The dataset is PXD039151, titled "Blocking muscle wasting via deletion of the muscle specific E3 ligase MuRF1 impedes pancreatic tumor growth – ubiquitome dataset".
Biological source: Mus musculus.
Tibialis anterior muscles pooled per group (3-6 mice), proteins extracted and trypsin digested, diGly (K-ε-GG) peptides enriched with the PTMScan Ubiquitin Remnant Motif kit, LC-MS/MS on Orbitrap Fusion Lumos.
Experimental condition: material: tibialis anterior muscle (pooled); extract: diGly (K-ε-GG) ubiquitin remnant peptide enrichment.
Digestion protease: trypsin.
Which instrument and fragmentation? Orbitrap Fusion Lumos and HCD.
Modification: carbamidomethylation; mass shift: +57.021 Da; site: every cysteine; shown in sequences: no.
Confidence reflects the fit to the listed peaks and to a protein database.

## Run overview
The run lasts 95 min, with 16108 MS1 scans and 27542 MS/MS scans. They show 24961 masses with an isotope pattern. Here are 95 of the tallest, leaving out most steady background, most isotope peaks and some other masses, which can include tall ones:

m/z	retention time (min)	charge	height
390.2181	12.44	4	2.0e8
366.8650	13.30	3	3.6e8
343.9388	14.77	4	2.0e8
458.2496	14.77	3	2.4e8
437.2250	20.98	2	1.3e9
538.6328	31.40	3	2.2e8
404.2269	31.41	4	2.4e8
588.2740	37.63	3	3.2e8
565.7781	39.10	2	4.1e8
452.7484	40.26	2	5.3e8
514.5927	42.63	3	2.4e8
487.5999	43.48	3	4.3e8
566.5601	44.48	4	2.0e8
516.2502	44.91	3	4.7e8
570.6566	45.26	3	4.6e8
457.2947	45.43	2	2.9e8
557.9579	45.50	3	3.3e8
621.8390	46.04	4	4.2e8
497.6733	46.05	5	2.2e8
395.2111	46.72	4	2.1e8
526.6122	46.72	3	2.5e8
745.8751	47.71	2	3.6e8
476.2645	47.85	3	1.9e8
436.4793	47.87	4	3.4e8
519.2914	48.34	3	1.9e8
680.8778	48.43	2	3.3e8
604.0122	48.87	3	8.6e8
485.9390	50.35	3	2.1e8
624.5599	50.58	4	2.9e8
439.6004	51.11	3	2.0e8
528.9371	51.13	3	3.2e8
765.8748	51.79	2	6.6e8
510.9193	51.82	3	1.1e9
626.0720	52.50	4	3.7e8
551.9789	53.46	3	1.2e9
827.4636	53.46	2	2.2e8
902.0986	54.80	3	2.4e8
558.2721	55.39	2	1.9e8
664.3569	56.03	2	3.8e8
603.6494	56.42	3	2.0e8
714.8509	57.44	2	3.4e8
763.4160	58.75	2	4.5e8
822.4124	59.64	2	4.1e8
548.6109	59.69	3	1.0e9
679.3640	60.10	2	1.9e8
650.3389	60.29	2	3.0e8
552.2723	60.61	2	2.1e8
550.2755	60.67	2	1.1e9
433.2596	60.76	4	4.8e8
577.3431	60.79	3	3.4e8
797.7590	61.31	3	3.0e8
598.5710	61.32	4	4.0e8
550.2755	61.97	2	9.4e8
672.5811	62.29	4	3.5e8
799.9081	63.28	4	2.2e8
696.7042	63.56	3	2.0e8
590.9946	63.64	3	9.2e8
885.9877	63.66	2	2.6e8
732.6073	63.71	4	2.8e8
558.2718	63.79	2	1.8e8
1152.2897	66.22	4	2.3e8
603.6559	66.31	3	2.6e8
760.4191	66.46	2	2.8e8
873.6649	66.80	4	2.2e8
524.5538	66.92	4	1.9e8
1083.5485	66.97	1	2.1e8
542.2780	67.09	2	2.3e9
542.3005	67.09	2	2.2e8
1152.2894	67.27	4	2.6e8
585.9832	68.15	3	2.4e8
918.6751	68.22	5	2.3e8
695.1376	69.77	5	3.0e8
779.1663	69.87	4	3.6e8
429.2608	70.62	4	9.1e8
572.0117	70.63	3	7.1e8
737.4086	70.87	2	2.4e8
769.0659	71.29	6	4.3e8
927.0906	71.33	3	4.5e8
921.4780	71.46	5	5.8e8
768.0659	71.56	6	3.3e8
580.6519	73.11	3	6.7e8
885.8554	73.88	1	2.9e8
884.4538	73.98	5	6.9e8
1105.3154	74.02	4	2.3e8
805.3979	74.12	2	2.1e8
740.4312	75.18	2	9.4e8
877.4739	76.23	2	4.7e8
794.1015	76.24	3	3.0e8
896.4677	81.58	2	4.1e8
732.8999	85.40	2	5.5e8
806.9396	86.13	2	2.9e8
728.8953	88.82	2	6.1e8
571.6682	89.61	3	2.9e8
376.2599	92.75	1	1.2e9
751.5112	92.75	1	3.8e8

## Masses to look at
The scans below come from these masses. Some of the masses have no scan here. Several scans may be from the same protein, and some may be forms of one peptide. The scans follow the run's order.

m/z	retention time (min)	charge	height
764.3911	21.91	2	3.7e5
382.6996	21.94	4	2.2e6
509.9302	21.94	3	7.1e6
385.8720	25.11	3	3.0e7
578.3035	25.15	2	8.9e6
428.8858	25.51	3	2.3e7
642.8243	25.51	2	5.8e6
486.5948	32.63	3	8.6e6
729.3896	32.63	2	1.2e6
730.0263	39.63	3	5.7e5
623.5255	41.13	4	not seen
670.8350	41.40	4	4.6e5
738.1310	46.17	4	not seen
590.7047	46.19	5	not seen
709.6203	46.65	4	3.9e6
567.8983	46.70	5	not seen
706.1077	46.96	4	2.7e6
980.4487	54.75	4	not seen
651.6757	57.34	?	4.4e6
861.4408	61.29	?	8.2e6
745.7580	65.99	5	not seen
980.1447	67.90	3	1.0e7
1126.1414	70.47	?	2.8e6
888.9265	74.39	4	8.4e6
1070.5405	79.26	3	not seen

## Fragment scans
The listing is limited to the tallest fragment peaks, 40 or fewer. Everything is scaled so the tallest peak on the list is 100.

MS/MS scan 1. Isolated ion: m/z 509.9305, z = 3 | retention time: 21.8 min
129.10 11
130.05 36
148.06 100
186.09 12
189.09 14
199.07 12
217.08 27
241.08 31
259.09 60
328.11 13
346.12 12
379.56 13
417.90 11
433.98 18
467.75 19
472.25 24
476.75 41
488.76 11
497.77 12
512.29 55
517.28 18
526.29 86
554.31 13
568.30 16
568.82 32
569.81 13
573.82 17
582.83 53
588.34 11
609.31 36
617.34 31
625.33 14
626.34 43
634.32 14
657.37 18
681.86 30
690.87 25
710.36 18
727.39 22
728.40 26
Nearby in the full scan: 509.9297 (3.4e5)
Plausible peptides:
* SREVHTK(gg)VISEE | firm
Protein: Myosin-4 (Myh4, Q5SX39)
Annotated peaks:
- 148.06: y1
- 472.25: b4
- 609.31: b5
- 710.36: b6
- 476.75: b7(2+)
- 526.29: b8(2+)
- 582.83: b9(2+)
- 626.34: b10(2+)
- 690.87: b11(2+)
- 130.05: y1-H2O
- 259.09: y2-H2O
- 346.12: y3-H2O
- 467.75: b7-H2O(2+)
- 517.28: b8-H2O(2+)
- 573.82: b9-H2O(2+)
- 617.34: b10-H2O(2+)
- 681.86: b11-H2O(2+)
- 189.09: internal SE-CO
- 199.07: internal SE-H2O
- 217.08: internal SE

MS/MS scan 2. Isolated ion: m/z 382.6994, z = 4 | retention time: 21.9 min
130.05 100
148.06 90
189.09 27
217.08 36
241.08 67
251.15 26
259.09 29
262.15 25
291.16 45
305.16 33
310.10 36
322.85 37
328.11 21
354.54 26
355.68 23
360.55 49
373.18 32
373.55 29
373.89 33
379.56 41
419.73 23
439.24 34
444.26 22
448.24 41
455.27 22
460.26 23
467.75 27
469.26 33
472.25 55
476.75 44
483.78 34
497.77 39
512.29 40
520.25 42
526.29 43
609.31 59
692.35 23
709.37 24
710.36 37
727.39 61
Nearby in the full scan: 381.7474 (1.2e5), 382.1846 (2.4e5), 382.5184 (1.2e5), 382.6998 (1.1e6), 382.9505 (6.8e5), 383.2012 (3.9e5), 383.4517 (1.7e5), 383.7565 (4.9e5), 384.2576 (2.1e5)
The same neutral mass as scan 1, at another charge and at about the same time. Shared peaks include scan 1's b4, b5, b6, b7(2+), b8(2+) and y1.
Plausible peptides:
* SREVHTK(gg)VISEE | firm
Protein: Myosin-4 (Myh4, Q5SX39)
Annotated peaks:
- 148.06: y1
- 373.18: b3
- 472.25: b4
- 609.31: b5
- 305.16: b5(2+)
- 710.36: b6
- 355.68: b6(2+)
- 476.75: b7(2+)
- 526.29: b8(2+)
- 130.05: y1-H2O
- 259.09: y2-H2O
- 520.25: y8-NH3(2+)
- 692.35: b6-H2O
- 467.75: b7-H2O(2+)
- 444.26: a4
- 189.09: internal SE-CO
- 217.08: internal SE

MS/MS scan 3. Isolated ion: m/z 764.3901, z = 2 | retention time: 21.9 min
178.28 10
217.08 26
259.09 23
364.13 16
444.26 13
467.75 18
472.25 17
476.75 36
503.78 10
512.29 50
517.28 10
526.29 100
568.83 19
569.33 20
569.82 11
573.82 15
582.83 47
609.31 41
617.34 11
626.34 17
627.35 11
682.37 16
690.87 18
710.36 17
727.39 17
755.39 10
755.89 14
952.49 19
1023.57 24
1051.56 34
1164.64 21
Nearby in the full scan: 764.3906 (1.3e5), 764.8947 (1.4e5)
Same neutral mass as scan 2, at another charge and at about the same time. The peaks in common include that scan's b4, b5, b6, b7(2+) and b8(2+).
Plausible peptides:
* SREVHTK(gg)VISEE | firm
Protein: Myosin-4 (Myh4, Q5SX39)
Annotated peaks:
- 364.13: y3
- 472.25: b4
- 609.31: b5
- 710.36: b6
- 952.49: b7
- 476.75: b7(2+)
- 1051.56: b8
- 526.29: b8(2+)
- 1164.64: b9
- 582.83: b9(2+)
- 626.34: b10(2+)
- 690.87: b11(2+)
- 259.09: y2-H2O
- 467.75: b7-H2O(2+)
- 517.28: b8-H2O(2+)
- 573.82: b9-H2O(2+)
- 617.34: b10-H2O(2+)
- 444.26: a4
- 682.37: a6
- 1023.57: a8
- 755.39: p-H2O(2+)
- 755.89: p-NH3(2+)
- 217.08: internal SE

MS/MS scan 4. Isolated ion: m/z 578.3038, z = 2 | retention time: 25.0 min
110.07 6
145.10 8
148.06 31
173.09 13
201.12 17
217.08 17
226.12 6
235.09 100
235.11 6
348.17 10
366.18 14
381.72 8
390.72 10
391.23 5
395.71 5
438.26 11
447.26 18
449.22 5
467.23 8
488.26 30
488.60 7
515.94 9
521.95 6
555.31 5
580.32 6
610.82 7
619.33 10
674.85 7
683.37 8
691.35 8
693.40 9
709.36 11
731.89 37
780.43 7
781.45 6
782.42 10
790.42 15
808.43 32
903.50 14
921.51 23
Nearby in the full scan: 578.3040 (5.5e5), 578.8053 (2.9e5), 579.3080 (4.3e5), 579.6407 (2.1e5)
Plausible peptides:
* EVHTK(gg)VISE | firm
Protein: Myosin-4 (Myh4, Q5SX39)
Annotated peaks:
- 148.06: y1
- 235.09: y2
- 348.17: y3
- 790.42: y6
- 395.71: y6(2+)
- 366.18: b3
- 467.23: b4
- 709.36: b5
- 808.43: b6
- 921.51: b7
- 217.08: y2-H2O
- 449.22: b4-H2O
- 691.35: b5-H2O
- 903.50: b7-H2O
- 201.12: a2
- 780.43: a6
- 580.32: internal VHTK(gg)
- 110.07: imm. H

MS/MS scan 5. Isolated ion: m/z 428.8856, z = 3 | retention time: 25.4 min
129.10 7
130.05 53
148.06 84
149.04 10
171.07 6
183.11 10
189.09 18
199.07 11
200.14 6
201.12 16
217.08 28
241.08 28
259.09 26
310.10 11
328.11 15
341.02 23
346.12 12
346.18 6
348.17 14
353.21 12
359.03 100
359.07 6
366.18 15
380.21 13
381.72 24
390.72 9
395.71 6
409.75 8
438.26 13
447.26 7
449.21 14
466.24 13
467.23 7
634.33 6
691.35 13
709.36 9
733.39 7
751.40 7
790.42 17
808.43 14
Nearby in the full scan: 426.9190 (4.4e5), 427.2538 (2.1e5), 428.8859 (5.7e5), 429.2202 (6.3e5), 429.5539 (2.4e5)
Against scan 4, this peptide measures about 129.04 Da heavier. Recurring here: scan 4's b3, b4, b5, b6 and y1.
Plausible peptides:
* EVHTK(gg)VISEE | firm
Protein: Myosin-4 (Myh4, Q5SX39)
Annotated peaks:
- 148.06: y1
- 366.18: b3
- 467.23: b4
- 709.36: b5
- 808.43: b6
- 130.05: y1-H2O
- 259.09: y2-H2O
- 346.12: y3-H2O
- 348.17: b3-H2O
- 449.21: b4-H2O
- 691.35: b5-H2O
- 346.18: b5-H2O(2+)
- 790.42: b6-H2O
- 395.71: b6-H2O(2+)
- 201.12: a2
- 189.09: internal SE-CO
- 199.07: internal SE-H2O
- 217.08: internal SE

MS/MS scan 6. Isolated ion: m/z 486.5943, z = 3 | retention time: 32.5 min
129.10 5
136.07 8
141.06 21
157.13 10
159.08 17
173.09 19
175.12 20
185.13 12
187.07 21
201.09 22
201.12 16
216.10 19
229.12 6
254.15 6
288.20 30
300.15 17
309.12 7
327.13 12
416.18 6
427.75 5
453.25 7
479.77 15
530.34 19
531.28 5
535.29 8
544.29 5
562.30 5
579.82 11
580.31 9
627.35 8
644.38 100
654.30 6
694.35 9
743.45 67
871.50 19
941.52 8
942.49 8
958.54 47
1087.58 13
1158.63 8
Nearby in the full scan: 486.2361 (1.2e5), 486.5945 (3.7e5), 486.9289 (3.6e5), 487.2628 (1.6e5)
Plausible peptides:
* ADIAESQVNK(gg)LR | firm
Protein: Myosin-4 (Myh4, Q5SX39) (or a close relative)
Annotated peaks:
- 175.12: y1
- 288.20: y2
- 530.34: y3
- 644.38: y4
- 743.45: y5
- 871.50: y6
- 958.54: y7
- 479.77: y7(2+)
- 1087.58: y8
- 544.29: y8(2+)
- 1158.63: y9
- 579.82: y9(2+)
- 187.07: b2
- 300.15: b3
- 627.35: y4-NH3
- 427.75: y6-NH3(2+)
- 941.52: y7-NH3
- 535.29: y8-H2O(2+)
- 159.08: a2
- 157.13: internal IA-CO
- 173.09: internal AE-CO
- 185.13: internal IA
- 201.09: internal AE
- 201.12: internal DI-CO
- 216.10: internal SQ
- 229.12: internal DI
- 416.18: internal AESQ

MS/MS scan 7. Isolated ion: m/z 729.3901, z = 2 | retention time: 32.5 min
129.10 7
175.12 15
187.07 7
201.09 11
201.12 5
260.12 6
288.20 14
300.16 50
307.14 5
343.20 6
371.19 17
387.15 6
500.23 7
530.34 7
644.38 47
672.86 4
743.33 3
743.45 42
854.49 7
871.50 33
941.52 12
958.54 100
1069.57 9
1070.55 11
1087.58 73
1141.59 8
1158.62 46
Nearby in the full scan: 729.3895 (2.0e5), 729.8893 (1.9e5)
Same neutral mass as scan 6, at another charge and at about the same time. Recurring here: scan 6's y2, y3, y4, y5, y6, y7, y8 and y9.
Plausible peptides:
* ADIAESQVNK(gg)LR | firm
Protein: Myosin-4 (Myh4, Q5SX39) (or a close relative)
Annotated peaks:
- 175.12: y1
- 288.20: y2
- 530.34: y3
- 644.38: y4
- 743.45: y5
- 871.50: y6
- 958.54: y7
- 1087.58: y8
- 1158.62: y9
- 187.07: b2
- 300.16: b3
- 371.19: b4
- 500.23: b5
- 854.49: y6-NH3
- 941.52: y7-NH3
- 1069.57: y8-H2O
- 1070.55: y8-NH3
- 1141.59: y9-NH3
- 343.20: a4
- 201.09: internal AE

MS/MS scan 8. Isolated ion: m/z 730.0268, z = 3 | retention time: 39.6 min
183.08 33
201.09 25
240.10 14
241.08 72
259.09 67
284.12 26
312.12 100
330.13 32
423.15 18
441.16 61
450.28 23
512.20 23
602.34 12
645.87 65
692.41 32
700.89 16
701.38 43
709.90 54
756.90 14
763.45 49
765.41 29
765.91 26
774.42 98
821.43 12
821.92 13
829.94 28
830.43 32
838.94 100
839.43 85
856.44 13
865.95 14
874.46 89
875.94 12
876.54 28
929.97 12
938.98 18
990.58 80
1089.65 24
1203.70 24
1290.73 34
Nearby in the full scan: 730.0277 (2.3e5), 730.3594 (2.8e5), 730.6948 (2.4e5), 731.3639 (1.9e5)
Plausible peptides:
* (pyro)-QAEEAEEQSNVNLAK(gg)FRK | firm
Protein: Myosin-4 (Myh4, Q5SX39) (or a close relative)
Annotated peaks:
- 450.28: y3
- 692.41: y4
- 763.45: y5
- 876.54: y6
- 990.58: y7
- 1089.65: y8
- 1203.70: y9
- 602.34: y9(2+)
- 1290.73: y10
- 645.87: y10(2+)
- 709.90: y11(2+)
- 774.42: y12(2+)
- 838.94: y13(2+)
- 874.46: y14(2+)
- 938.98: y15(2+)
- 183.08: b2
- 312.12: b3
- 441.16: b4
- 512.20: b5
- 700.89: y11-H2O(2+)
- 701.38: y11-NH3(2+)
- 765.41: y12-H2O(2+)
- 765.91: y12-NH3(2+)
- 829.94: y13-H2O(2+)
- 830.43: y13-NH3(2+)
- 865.95: y14-NH3(2+)
- 929.97: y15-H2O(2+)
- 423.15: b4-H2O
- 284.12: a3
- 201.09: internal AE
- 241.08: internal EE-H2O
- 259.09: internal EE
- 330.13: internal AEE

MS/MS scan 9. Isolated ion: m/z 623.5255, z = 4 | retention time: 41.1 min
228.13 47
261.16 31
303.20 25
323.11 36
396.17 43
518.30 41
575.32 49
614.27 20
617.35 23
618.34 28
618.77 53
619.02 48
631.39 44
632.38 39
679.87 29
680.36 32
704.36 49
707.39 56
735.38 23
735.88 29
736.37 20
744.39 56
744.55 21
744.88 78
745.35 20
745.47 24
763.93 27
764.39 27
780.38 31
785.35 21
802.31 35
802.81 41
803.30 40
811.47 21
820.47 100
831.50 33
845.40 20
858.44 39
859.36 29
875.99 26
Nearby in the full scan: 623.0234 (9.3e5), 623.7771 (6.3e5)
Plausible peptides:
* IQHELEEAEERADIAESQVNK and an iron(III) ion in place of three protons (+52.911 Da), position not fixed by the fragments | speculative
* LQHELEEAEERADIAESQVNK with an iron(III) ion in place of three protons (+52.911 Da); the site is not settled | speculative
These differ only by I and L, which have the same mass.
Protein: Myosin-4 (Myh4, Q5SX39) (or a close relative), if the peptide is right
Annotated peaks, assuming the first:
- 261.16: y2
- 575.32: y5
- 704.36: y6
- 680.36: y12(2+)
- 780.38: y14(2+)
- 803.30: b6
- 802.31: b13(2+)
- 736.37: y13-NH3(2+)
- 619.02: p-H2O(4+)
- 802.81: b13(2+) M+1

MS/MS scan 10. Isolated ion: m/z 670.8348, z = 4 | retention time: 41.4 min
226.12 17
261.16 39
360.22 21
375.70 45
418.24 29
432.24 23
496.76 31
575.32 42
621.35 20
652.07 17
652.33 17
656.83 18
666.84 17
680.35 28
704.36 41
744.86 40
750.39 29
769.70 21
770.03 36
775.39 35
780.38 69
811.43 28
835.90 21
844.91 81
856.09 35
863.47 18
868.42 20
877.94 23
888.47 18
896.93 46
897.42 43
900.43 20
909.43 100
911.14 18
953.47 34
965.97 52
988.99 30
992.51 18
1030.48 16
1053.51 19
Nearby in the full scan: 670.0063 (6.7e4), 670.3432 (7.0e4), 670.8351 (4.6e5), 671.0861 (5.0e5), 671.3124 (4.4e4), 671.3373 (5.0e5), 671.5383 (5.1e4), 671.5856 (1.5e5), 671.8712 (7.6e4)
Plausible peptides:
* K(gg)IQHELEEAEERADIAESQVNK | tentative
* K(gg)LQHELEEAEERADIAESQVNK | tentative
These differ only by I and L, which have the same mass.
Protein: Myosin-4 (Myh4, Q5SX39) (or a close relative)
Annotated peaks, assuming the first:
- 261.16: y2
- 360.22: y3
- 575.32: y5
- 704.36: y6
- 775.39: y7
- 888.47: y8
- 680.35: y12(2+)
- 744.86: y13(2+)
- 780.38: y14(2+)
- 844.91: y15(2+)
- 909.43: y16(2+)
- 965.97: y17(2+)
- 1030.48: y18(2+)
- 621.35: b4
- 750.39: b5
- 375.70: b5(2+)
- 863.47: b6
- 432.24: b6(2+)
- 992.51: b7
- 496.76: b7(2+)
- 896.93: b14(2+)
- 953.47: b15(2+)
- 988.99: b16(2+)
- 1053.51: b17(2+)
- 835.90: y15-H2O(2+)
- 900.43: y16-H2O(2+)
- 652.33: b10-H2O(2+)

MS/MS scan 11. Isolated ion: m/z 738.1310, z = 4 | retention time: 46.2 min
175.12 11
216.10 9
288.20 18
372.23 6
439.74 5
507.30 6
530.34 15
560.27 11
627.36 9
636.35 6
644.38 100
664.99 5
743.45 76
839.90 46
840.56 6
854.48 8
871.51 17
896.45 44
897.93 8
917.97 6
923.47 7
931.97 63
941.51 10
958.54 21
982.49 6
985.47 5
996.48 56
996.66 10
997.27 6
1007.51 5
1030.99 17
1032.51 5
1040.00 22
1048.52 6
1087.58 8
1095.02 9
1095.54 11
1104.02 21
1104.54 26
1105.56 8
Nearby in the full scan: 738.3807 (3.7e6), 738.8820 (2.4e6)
Plausible peptides:
* KIQHELEEAEERADIAESQVNK(gg)LR | tentative
* KLQHELEEAEERADIAESQVNK(gg)LR | tentative
These differ only by I and L, which have the same mass.
Protein: Myosin-4 (Myh4, Q5SX39) (or a close relative)
Annotated peaks, assuming the first:
- 175.12: y1
- 288.20: y2
- 530.34: y3
- 644.38: y4
- 743.45: y5
- 372.23: y5(2+)
- 871.51: y6
- 958.54: y7
- 1087.58: y8
- 507.30: b4
- 636.35: b5
- 439.74: b7(2+)
- 1007.51: b8
- 839.90: b14(2+)
- 560.27: b14(3+)
- 896.45: b15(2+)
- 931.97: b16(2+)
- 996.48: b17(2+)
- 1040.00: b18(2+)
- 1104.02: b19(2+)
- 627.36: y4-NH3
- 854.48: y6-NH3
- 941.51: y7-NH3
- 1030.99: b18-H2O(2+)
- 1095.02: b19-H2O(2+)
- 1095.54: b19-NH3(2+)
- 216.10: internal SQ

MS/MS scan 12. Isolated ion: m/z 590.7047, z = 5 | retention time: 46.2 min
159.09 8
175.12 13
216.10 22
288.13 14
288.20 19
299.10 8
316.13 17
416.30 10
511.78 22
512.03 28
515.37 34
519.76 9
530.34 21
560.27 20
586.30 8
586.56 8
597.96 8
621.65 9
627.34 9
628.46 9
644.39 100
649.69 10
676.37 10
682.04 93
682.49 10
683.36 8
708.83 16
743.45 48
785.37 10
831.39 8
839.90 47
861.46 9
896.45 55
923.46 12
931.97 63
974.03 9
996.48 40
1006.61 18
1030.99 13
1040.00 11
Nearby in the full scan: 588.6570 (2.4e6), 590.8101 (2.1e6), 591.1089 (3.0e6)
Plausible peptides:
* KIQHELEEAEERADIAESQVNK(gg)LR | tentative
* KLQHELEEAEERADIAESQVNK(gg)LR | tentative
These differ only by I and L, which have the same mass.
Protein: Myosin-4 (Myh4, Q5SX39) (or a close relative)
Annotated peaks, assuming the first:
- 175.12: y1
- 288.20: y2
- 530.34: y3
- 644.39: y4
- 743.45: y5
- 839.90: b14(2+)
- 560.27: b14(3+)
- 896.45: b15(2+)
- 597.96: b15(3+)
- 931.97: b16(2+)
- 621.65: b16(3+)
- 996.48: b17(2+)
- 1040.00: b18(2+)
- 861.46: b7-NH3
- 831.39: b14-NH3(2+)
- 923.46: b16-NH3(2+)
- 1030.99: b18-H2O(2+)
Likely interfering peptide: WEPPKYDGGSHVTNYIVLKR, charge 4, m/z 590.56; its peaks: b2 316.13, y3 416.30, y4 515.37, y5 628.46, y8 1006.61

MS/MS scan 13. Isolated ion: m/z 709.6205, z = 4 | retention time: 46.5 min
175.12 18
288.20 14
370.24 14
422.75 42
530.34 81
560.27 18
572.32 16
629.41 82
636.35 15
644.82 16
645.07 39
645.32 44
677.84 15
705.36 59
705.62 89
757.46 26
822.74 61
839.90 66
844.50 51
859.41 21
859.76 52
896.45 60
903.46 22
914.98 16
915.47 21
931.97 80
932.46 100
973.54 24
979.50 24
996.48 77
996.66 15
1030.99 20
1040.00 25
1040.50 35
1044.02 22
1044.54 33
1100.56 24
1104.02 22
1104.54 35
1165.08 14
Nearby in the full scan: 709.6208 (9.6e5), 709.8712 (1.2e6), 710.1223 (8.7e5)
Plausible peptides:
* KIQHELEEAEERADIAESQVNKLR | tentative
* KLQHELEEAEERADIAESQVNKLR | tentative
These differ only by I and L, which have the same mass.
Protein: Myosin-4 (Myh4, Q5SX39) (or a close relative)
Annotated peaks, assuming the first:
- 175.12: y1
- 288.20: y2
- 530.34: y4
- 629.41: y5
- 757.46: y6
- 844.50: y7
- 422.75: y7(2+)
- 973.54: y8
- 914.98: y16(2+)
- 979.50: y17(2+)
- 1044.02: y18(2+)
- 1100.56: y19(2+)
- 1165.08: y20(2+)
- 822.74: y21(3+)
- 370.24: b3
- 636.35: b5
- 839.90: b14(2+)
- 560.27: b14(3+)
- 896.45: b15(2+)
- 931.97: b16(2+)
- 996.48: b17(2+)
- 1040.00: b18(2+)
- 1104.02: b19(2+)
- 1030.99: b18-H2O(2+)
- 705.36: p-NH3(4+)
- 705.62: p-NH3(4+) M+1
- 1040.50: b18(2+) M+1

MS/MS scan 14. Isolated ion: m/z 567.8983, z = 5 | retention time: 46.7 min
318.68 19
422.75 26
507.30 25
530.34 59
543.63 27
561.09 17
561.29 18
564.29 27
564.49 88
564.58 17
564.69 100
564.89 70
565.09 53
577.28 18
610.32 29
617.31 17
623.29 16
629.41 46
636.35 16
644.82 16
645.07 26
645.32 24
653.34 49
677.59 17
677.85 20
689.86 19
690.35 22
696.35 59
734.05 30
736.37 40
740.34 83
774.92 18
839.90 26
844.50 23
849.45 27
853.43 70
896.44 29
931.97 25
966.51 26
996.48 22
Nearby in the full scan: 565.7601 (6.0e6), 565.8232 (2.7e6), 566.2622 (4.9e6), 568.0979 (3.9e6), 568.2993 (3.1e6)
Plausible peptides:
* KIQHELEEAEERADIAESQVNKLR | tentative
* KLQHELEEAEERADIAESQVNKLR | tentative
These differ only by I and L, which have the same mass.
Protein: Myosin-4 (Myh4, Q5SX39) (or a close relative)
Annotated peaks, assuming the first:
- 530.34: y4
- 629.41: y5
- 844.50: y7
- 422.75: y7(2+)
- 543.63: y14(3+)
- 610.32: y16(3+)
- 653.34: y17(3+)
- 696.35: y18(3+)
- 734.05: y19(3+)
- 507.30: b4
- 636.35: b5
- 318.68: b5(2+)
- 839.90: b14(2+)
- 896.44: b15(2+)
- 931.97: b16(2+)
- 996.48: b17(2+)
- 736.37: b19(3+)
- 564.29: p-H2O(5+)
- 564.49: p-NH3(5+)
- 564.69: p-NH3(5+) M+1
- 564.89: p-NH3(5+) M+2
- 565.09: p-NH3(5+) M+3
Likely interfering peptide: DNGKHALIIYDDLSK, charge 3, m/z 567.97; its peaks: y5 577.28, b6 623.29, y6 740.34, b8 849.45, y7 853.43, y8 966.51

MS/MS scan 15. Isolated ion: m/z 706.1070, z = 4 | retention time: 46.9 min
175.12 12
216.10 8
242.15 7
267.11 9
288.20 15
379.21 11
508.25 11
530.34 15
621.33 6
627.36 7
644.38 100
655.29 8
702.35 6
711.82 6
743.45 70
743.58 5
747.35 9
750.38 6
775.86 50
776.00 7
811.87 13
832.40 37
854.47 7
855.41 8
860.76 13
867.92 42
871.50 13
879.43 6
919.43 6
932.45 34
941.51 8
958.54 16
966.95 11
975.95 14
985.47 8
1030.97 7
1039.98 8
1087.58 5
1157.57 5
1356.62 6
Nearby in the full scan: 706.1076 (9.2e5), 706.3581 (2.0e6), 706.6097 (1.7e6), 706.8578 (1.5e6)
Plausible peptides:
* IQHELEEAEERADIAESQVNK(gg)LR | tentative
* LQHELEEAEERADIAESQVNK(gg)LR | tentative
These differ only by I and L, which have the same mass.
Protein: Myosin-4 (Myh4, Q5SX39) (or a close relative)
Annotated peaks, assuming the first:
- 175.12: y1
- 288.20: y2
- 530.34: y3
- 644.38: y4
- 743.45: y5
- 871.50: y6
- 958.54: y7
- 1087.58: y8
- 1157.57: y19(2+)
- 860.76: y21(3+)
- 242.15: b2
- 379.21: b3
- 508.25: b4
- 621.33: b5
- 750.38: b6
- 879.43: b7
- 775.86: b13(2+)
- 832.40: b14(2+)
- 867.92: b15(2+)
- 932.45: b16(2+)
- 975.95: b17(2+)
- 1039.98: b18(2+)
- 627.36: y4-NH3
- 854.47: y6-NH3
- 941.51: y7-NH3
- 966.95: b17-H2O(2+)
- 1030.97: b18-H2O(2+)
- 216.10: internal SQ
- 267.11: internal HE

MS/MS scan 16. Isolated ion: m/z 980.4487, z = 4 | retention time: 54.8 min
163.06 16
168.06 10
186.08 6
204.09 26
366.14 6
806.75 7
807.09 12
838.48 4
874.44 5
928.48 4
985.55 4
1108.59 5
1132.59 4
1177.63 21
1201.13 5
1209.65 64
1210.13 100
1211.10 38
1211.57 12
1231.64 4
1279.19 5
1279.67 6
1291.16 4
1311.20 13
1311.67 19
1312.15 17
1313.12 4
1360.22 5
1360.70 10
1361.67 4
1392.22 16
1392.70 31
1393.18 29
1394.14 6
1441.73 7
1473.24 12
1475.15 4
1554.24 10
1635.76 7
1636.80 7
Plausible peptides:
* APPRN(HexNAc2Hex8)YSVVVM(ox)FTALQLHR selected as M+1 | good
Protein: Dolichyl-diphosphooligosaccharide--protein glycosyltransferase subunit MAGT1 (Magt1, Q9CQY5)
Annotated peaks:
- 838.48: y7
- 985.55: y8
- 1132.59: y9
- 1231.64: y10
- 1360.70: b12-NH3
- 168.06: ox HexNAc-2H2O
- 186.08: ox HexNAc-H2O
- 204.09: ox HexNAc
- 366.14: ox HexHexNAc
- 806.75: Y1(3+)
- 874.44: Y2(3+)
- 928.48: Y3(3+)
- 1209.65: Y1(2+)
- 1311.20: Y2(2+)
- 1392.22: Y3(2+)
- 1473.24: Y4(2+)
- 1554.24: Y5(2+)
- 807.09: Y1(3+) M+1

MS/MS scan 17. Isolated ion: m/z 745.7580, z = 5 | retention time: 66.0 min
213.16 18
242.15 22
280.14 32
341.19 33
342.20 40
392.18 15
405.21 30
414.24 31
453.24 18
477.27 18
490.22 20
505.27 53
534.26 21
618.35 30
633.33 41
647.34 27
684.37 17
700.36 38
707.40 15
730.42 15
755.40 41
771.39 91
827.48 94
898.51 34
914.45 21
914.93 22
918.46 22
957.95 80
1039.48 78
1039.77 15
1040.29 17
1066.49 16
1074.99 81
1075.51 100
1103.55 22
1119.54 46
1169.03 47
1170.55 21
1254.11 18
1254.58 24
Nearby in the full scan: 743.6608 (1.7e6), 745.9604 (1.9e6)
Plausible peptides:
* RM(ox)WPLAFGSGVGLGMAYSNCQHDFQAPYLLHGK | good
Protein: MICOS complex subunit Mic10 (Micos10, Q7TNS2)
Annotated peaks:
- 341.19: y3
- 730.42: y6
- 827.48: y7
- 414.24: y7(2+)
- 898.51: y8
- 914.45: y15(2+)
- 957.95: y16(2+)
- 1039.48: y17(2+)
- 1074.99: y18(2+)
- 1169.03: y20(2+)
- 1254.11: y22(2+)
- 490.22: b3
- 700.36: b5
- 771.39: b6
- 918.46: b7
- 1119.54: b10
- 1066.49: y18-NH3(2+)
- 707.40: b6-CH4SO

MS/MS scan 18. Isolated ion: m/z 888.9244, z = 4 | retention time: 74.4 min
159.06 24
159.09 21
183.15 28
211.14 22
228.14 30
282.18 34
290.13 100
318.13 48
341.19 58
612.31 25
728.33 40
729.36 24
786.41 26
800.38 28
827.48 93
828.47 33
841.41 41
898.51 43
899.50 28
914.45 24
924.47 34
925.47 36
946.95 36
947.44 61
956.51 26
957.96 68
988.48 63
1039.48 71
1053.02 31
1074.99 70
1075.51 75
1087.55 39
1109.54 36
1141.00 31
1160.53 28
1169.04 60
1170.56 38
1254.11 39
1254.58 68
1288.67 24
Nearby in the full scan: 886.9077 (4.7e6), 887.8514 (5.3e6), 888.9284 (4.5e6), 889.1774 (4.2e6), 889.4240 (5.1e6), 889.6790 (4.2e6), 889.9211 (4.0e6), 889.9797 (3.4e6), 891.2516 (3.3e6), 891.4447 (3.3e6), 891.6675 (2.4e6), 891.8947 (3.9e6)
Compared with scan 17, this peptide measures about 172.09 Da lighter. Recurring here: scan 17's y3, y7, y8, y15(2+), y16(2+), y17(2+), y18(2+) and y20(2+). Shifted by that mass: that scan's b3 to 318.13 (b2 here), b10 to 947.44 (b9 here).
Plausible peptides:
* MWPLAFGSGVGLGMAYSNCQHDFQAPYLLHGK | good
Protein: MICOS complex subunit Mic10 (Micos10, Q7TNS2)
Annotated peaks:
- 341.19: y3
- 827.48: y7
- 898.51: y8
- 1288.67: y11
- 914.45: y15(2+)
- 957.96: y16(2+)
- 1039.48: y17(2+)
- 1074.99: y18(2+)
- 1169.04: y20(2+)
- 318.13: b2
- 947.44: b9
- 1160.53: y20-NH3(2+)
- 290.13: a2
- 183.15: internal PL-CO
- 211.14: internal PL
- 228.14: internal GLG
- 282.18: internal PLA
- 159.09: imm. W

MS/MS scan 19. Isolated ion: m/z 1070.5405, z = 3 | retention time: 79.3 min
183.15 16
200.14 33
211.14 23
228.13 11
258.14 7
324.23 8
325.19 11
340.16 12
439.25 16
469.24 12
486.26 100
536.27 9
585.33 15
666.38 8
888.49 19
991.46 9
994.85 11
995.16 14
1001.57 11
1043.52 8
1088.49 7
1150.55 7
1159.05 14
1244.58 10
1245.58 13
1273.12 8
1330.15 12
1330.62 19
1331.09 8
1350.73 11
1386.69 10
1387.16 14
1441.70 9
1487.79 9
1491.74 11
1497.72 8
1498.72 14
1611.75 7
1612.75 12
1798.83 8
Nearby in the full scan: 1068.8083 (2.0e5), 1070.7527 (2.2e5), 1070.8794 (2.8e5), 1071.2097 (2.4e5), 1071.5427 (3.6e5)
Plausible peptides:
* NLPLIDNICAYANSYHSYVIGFVVPNQK | good
Protein: Fatty acid CoA ligase Acsl3 (Acsl3, Q9CZW4)
Annotated peaks:
- 486.26: y4
- 585.33: y5
- 888.49: y8
- 1001.57: y9
- 1350.73: y12
- 1487.79: y13
- 1043.52: y18(2+)
- 1159.05: y20(2+)
- 1386.69: y24(2+)
- 1491.74: y26(2+)
- 228.13: b2
- 325.19: b3
- 666.38: b6
- 258.14: y2-NH3
- 469.24: y4-NH3
- 1150.55: y20-NH3(2+)
- 200.14: a2
- 183.15: internal LP-CO
- 211.14: internal LP
- 324.23: internal LPL
- 340.16: internal PNQ
- 439.25: internal PLID

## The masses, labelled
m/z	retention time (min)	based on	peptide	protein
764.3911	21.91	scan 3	SREVHTK(gg)VISEE	Myh4
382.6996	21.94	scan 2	SREVHTK(gg)VISEE	Myh4
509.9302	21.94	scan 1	SREVHTK(gg)VISEE	Myh4
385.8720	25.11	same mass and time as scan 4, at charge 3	EVHTK(gg)VISE	Myh4
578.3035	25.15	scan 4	EVHTK(gg)VISE	Myh4
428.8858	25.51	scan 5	EVHTK(gg)VISEE	Myh4
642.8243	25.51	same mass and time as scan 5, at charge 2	EVHTK(gg)VISEE	Myh4
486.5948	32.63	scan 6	ADIAESQVNK(gg)LR	Myh4 (or a close relative)
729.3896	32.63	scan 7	ADIAESQVNK(gg)LR	Myh4 (or a close relative)
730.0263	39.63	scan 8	(pyro)-QAEEAEEQSNVNLAK(gg)FRK	Myh4 (or a close relative)
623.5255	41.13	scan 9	IQHELEEAEERADIAESQVNK + an iron(III) ion in place of three protons (+52.911 Da) (site open) (only a guess)	Myh4 (or a close relative), if the peptide is right
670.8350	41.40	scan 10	K(gg)IQHELEEAEERADIAESQVNK (I or L uncertain)	Myh4 (or a close relative)
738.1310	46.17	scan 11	KIQHELEEAEERADIAESQVNK(gg)LR (I or L uncertain)	Myh4 (or a close relative)
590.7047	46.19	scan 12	KIQHELEEAEERADIAESQVNK(gg)LR (I or L uncertain)	Myh4 (or a close relative)
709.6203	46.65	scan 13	KIQHELEEAEERADIAESQVNKLR (I or L uncertain)	Myh4 (or a close relative)
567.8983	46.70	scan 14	KIQHELEEAEERADIAESQVNKLR (I or L uncertain)	Myh4 (or a close relative)
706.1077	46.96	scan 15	IQHELEEAEERADIAESQVNK(gg)LR (I or L uncertain)	Myh4 (or a close relative)
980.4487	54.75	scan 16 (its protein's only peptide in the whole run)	APPRN(HexNAc2Hex8)YSVVVM(ox)FTALQLHR selected as M+1	Magt1 (rests on one peptide)
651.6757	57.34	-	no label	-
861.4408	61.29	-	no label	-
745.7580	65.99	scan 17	RM(ox)WPLAFGSGVGLGMAYSNCQHDFQAPYLLHGK	Micos10
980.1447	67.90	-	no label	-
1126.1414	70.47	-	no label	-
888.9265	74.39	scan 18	MWPLAFGSGVGLGMAYSNCQHDFQAPYLLHGK	Micos10
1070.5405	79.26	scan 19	NLPLIDNICAYANSYHSYVIGFVVPNQK	Acsl3

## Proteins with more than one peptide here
- Scans 1, 2, 3, 4, 5, 6, 7, 8, 10, 11, 12, 13, 14 and 15: 8 peptides of Myosin-4 (Myh4, Q5SX39). These scans cover residues 1885-1925 and 1928-1939 of its 1939 residues. 5 of the peptides could also come from a close relative. Scan 9 may belong here too.
- Scans 17 and 18: 2 peptides of MICOS complex subunit Mic10 (Micos10, Q7TNS2). These scans cover residues 39-71 of its 76 residues.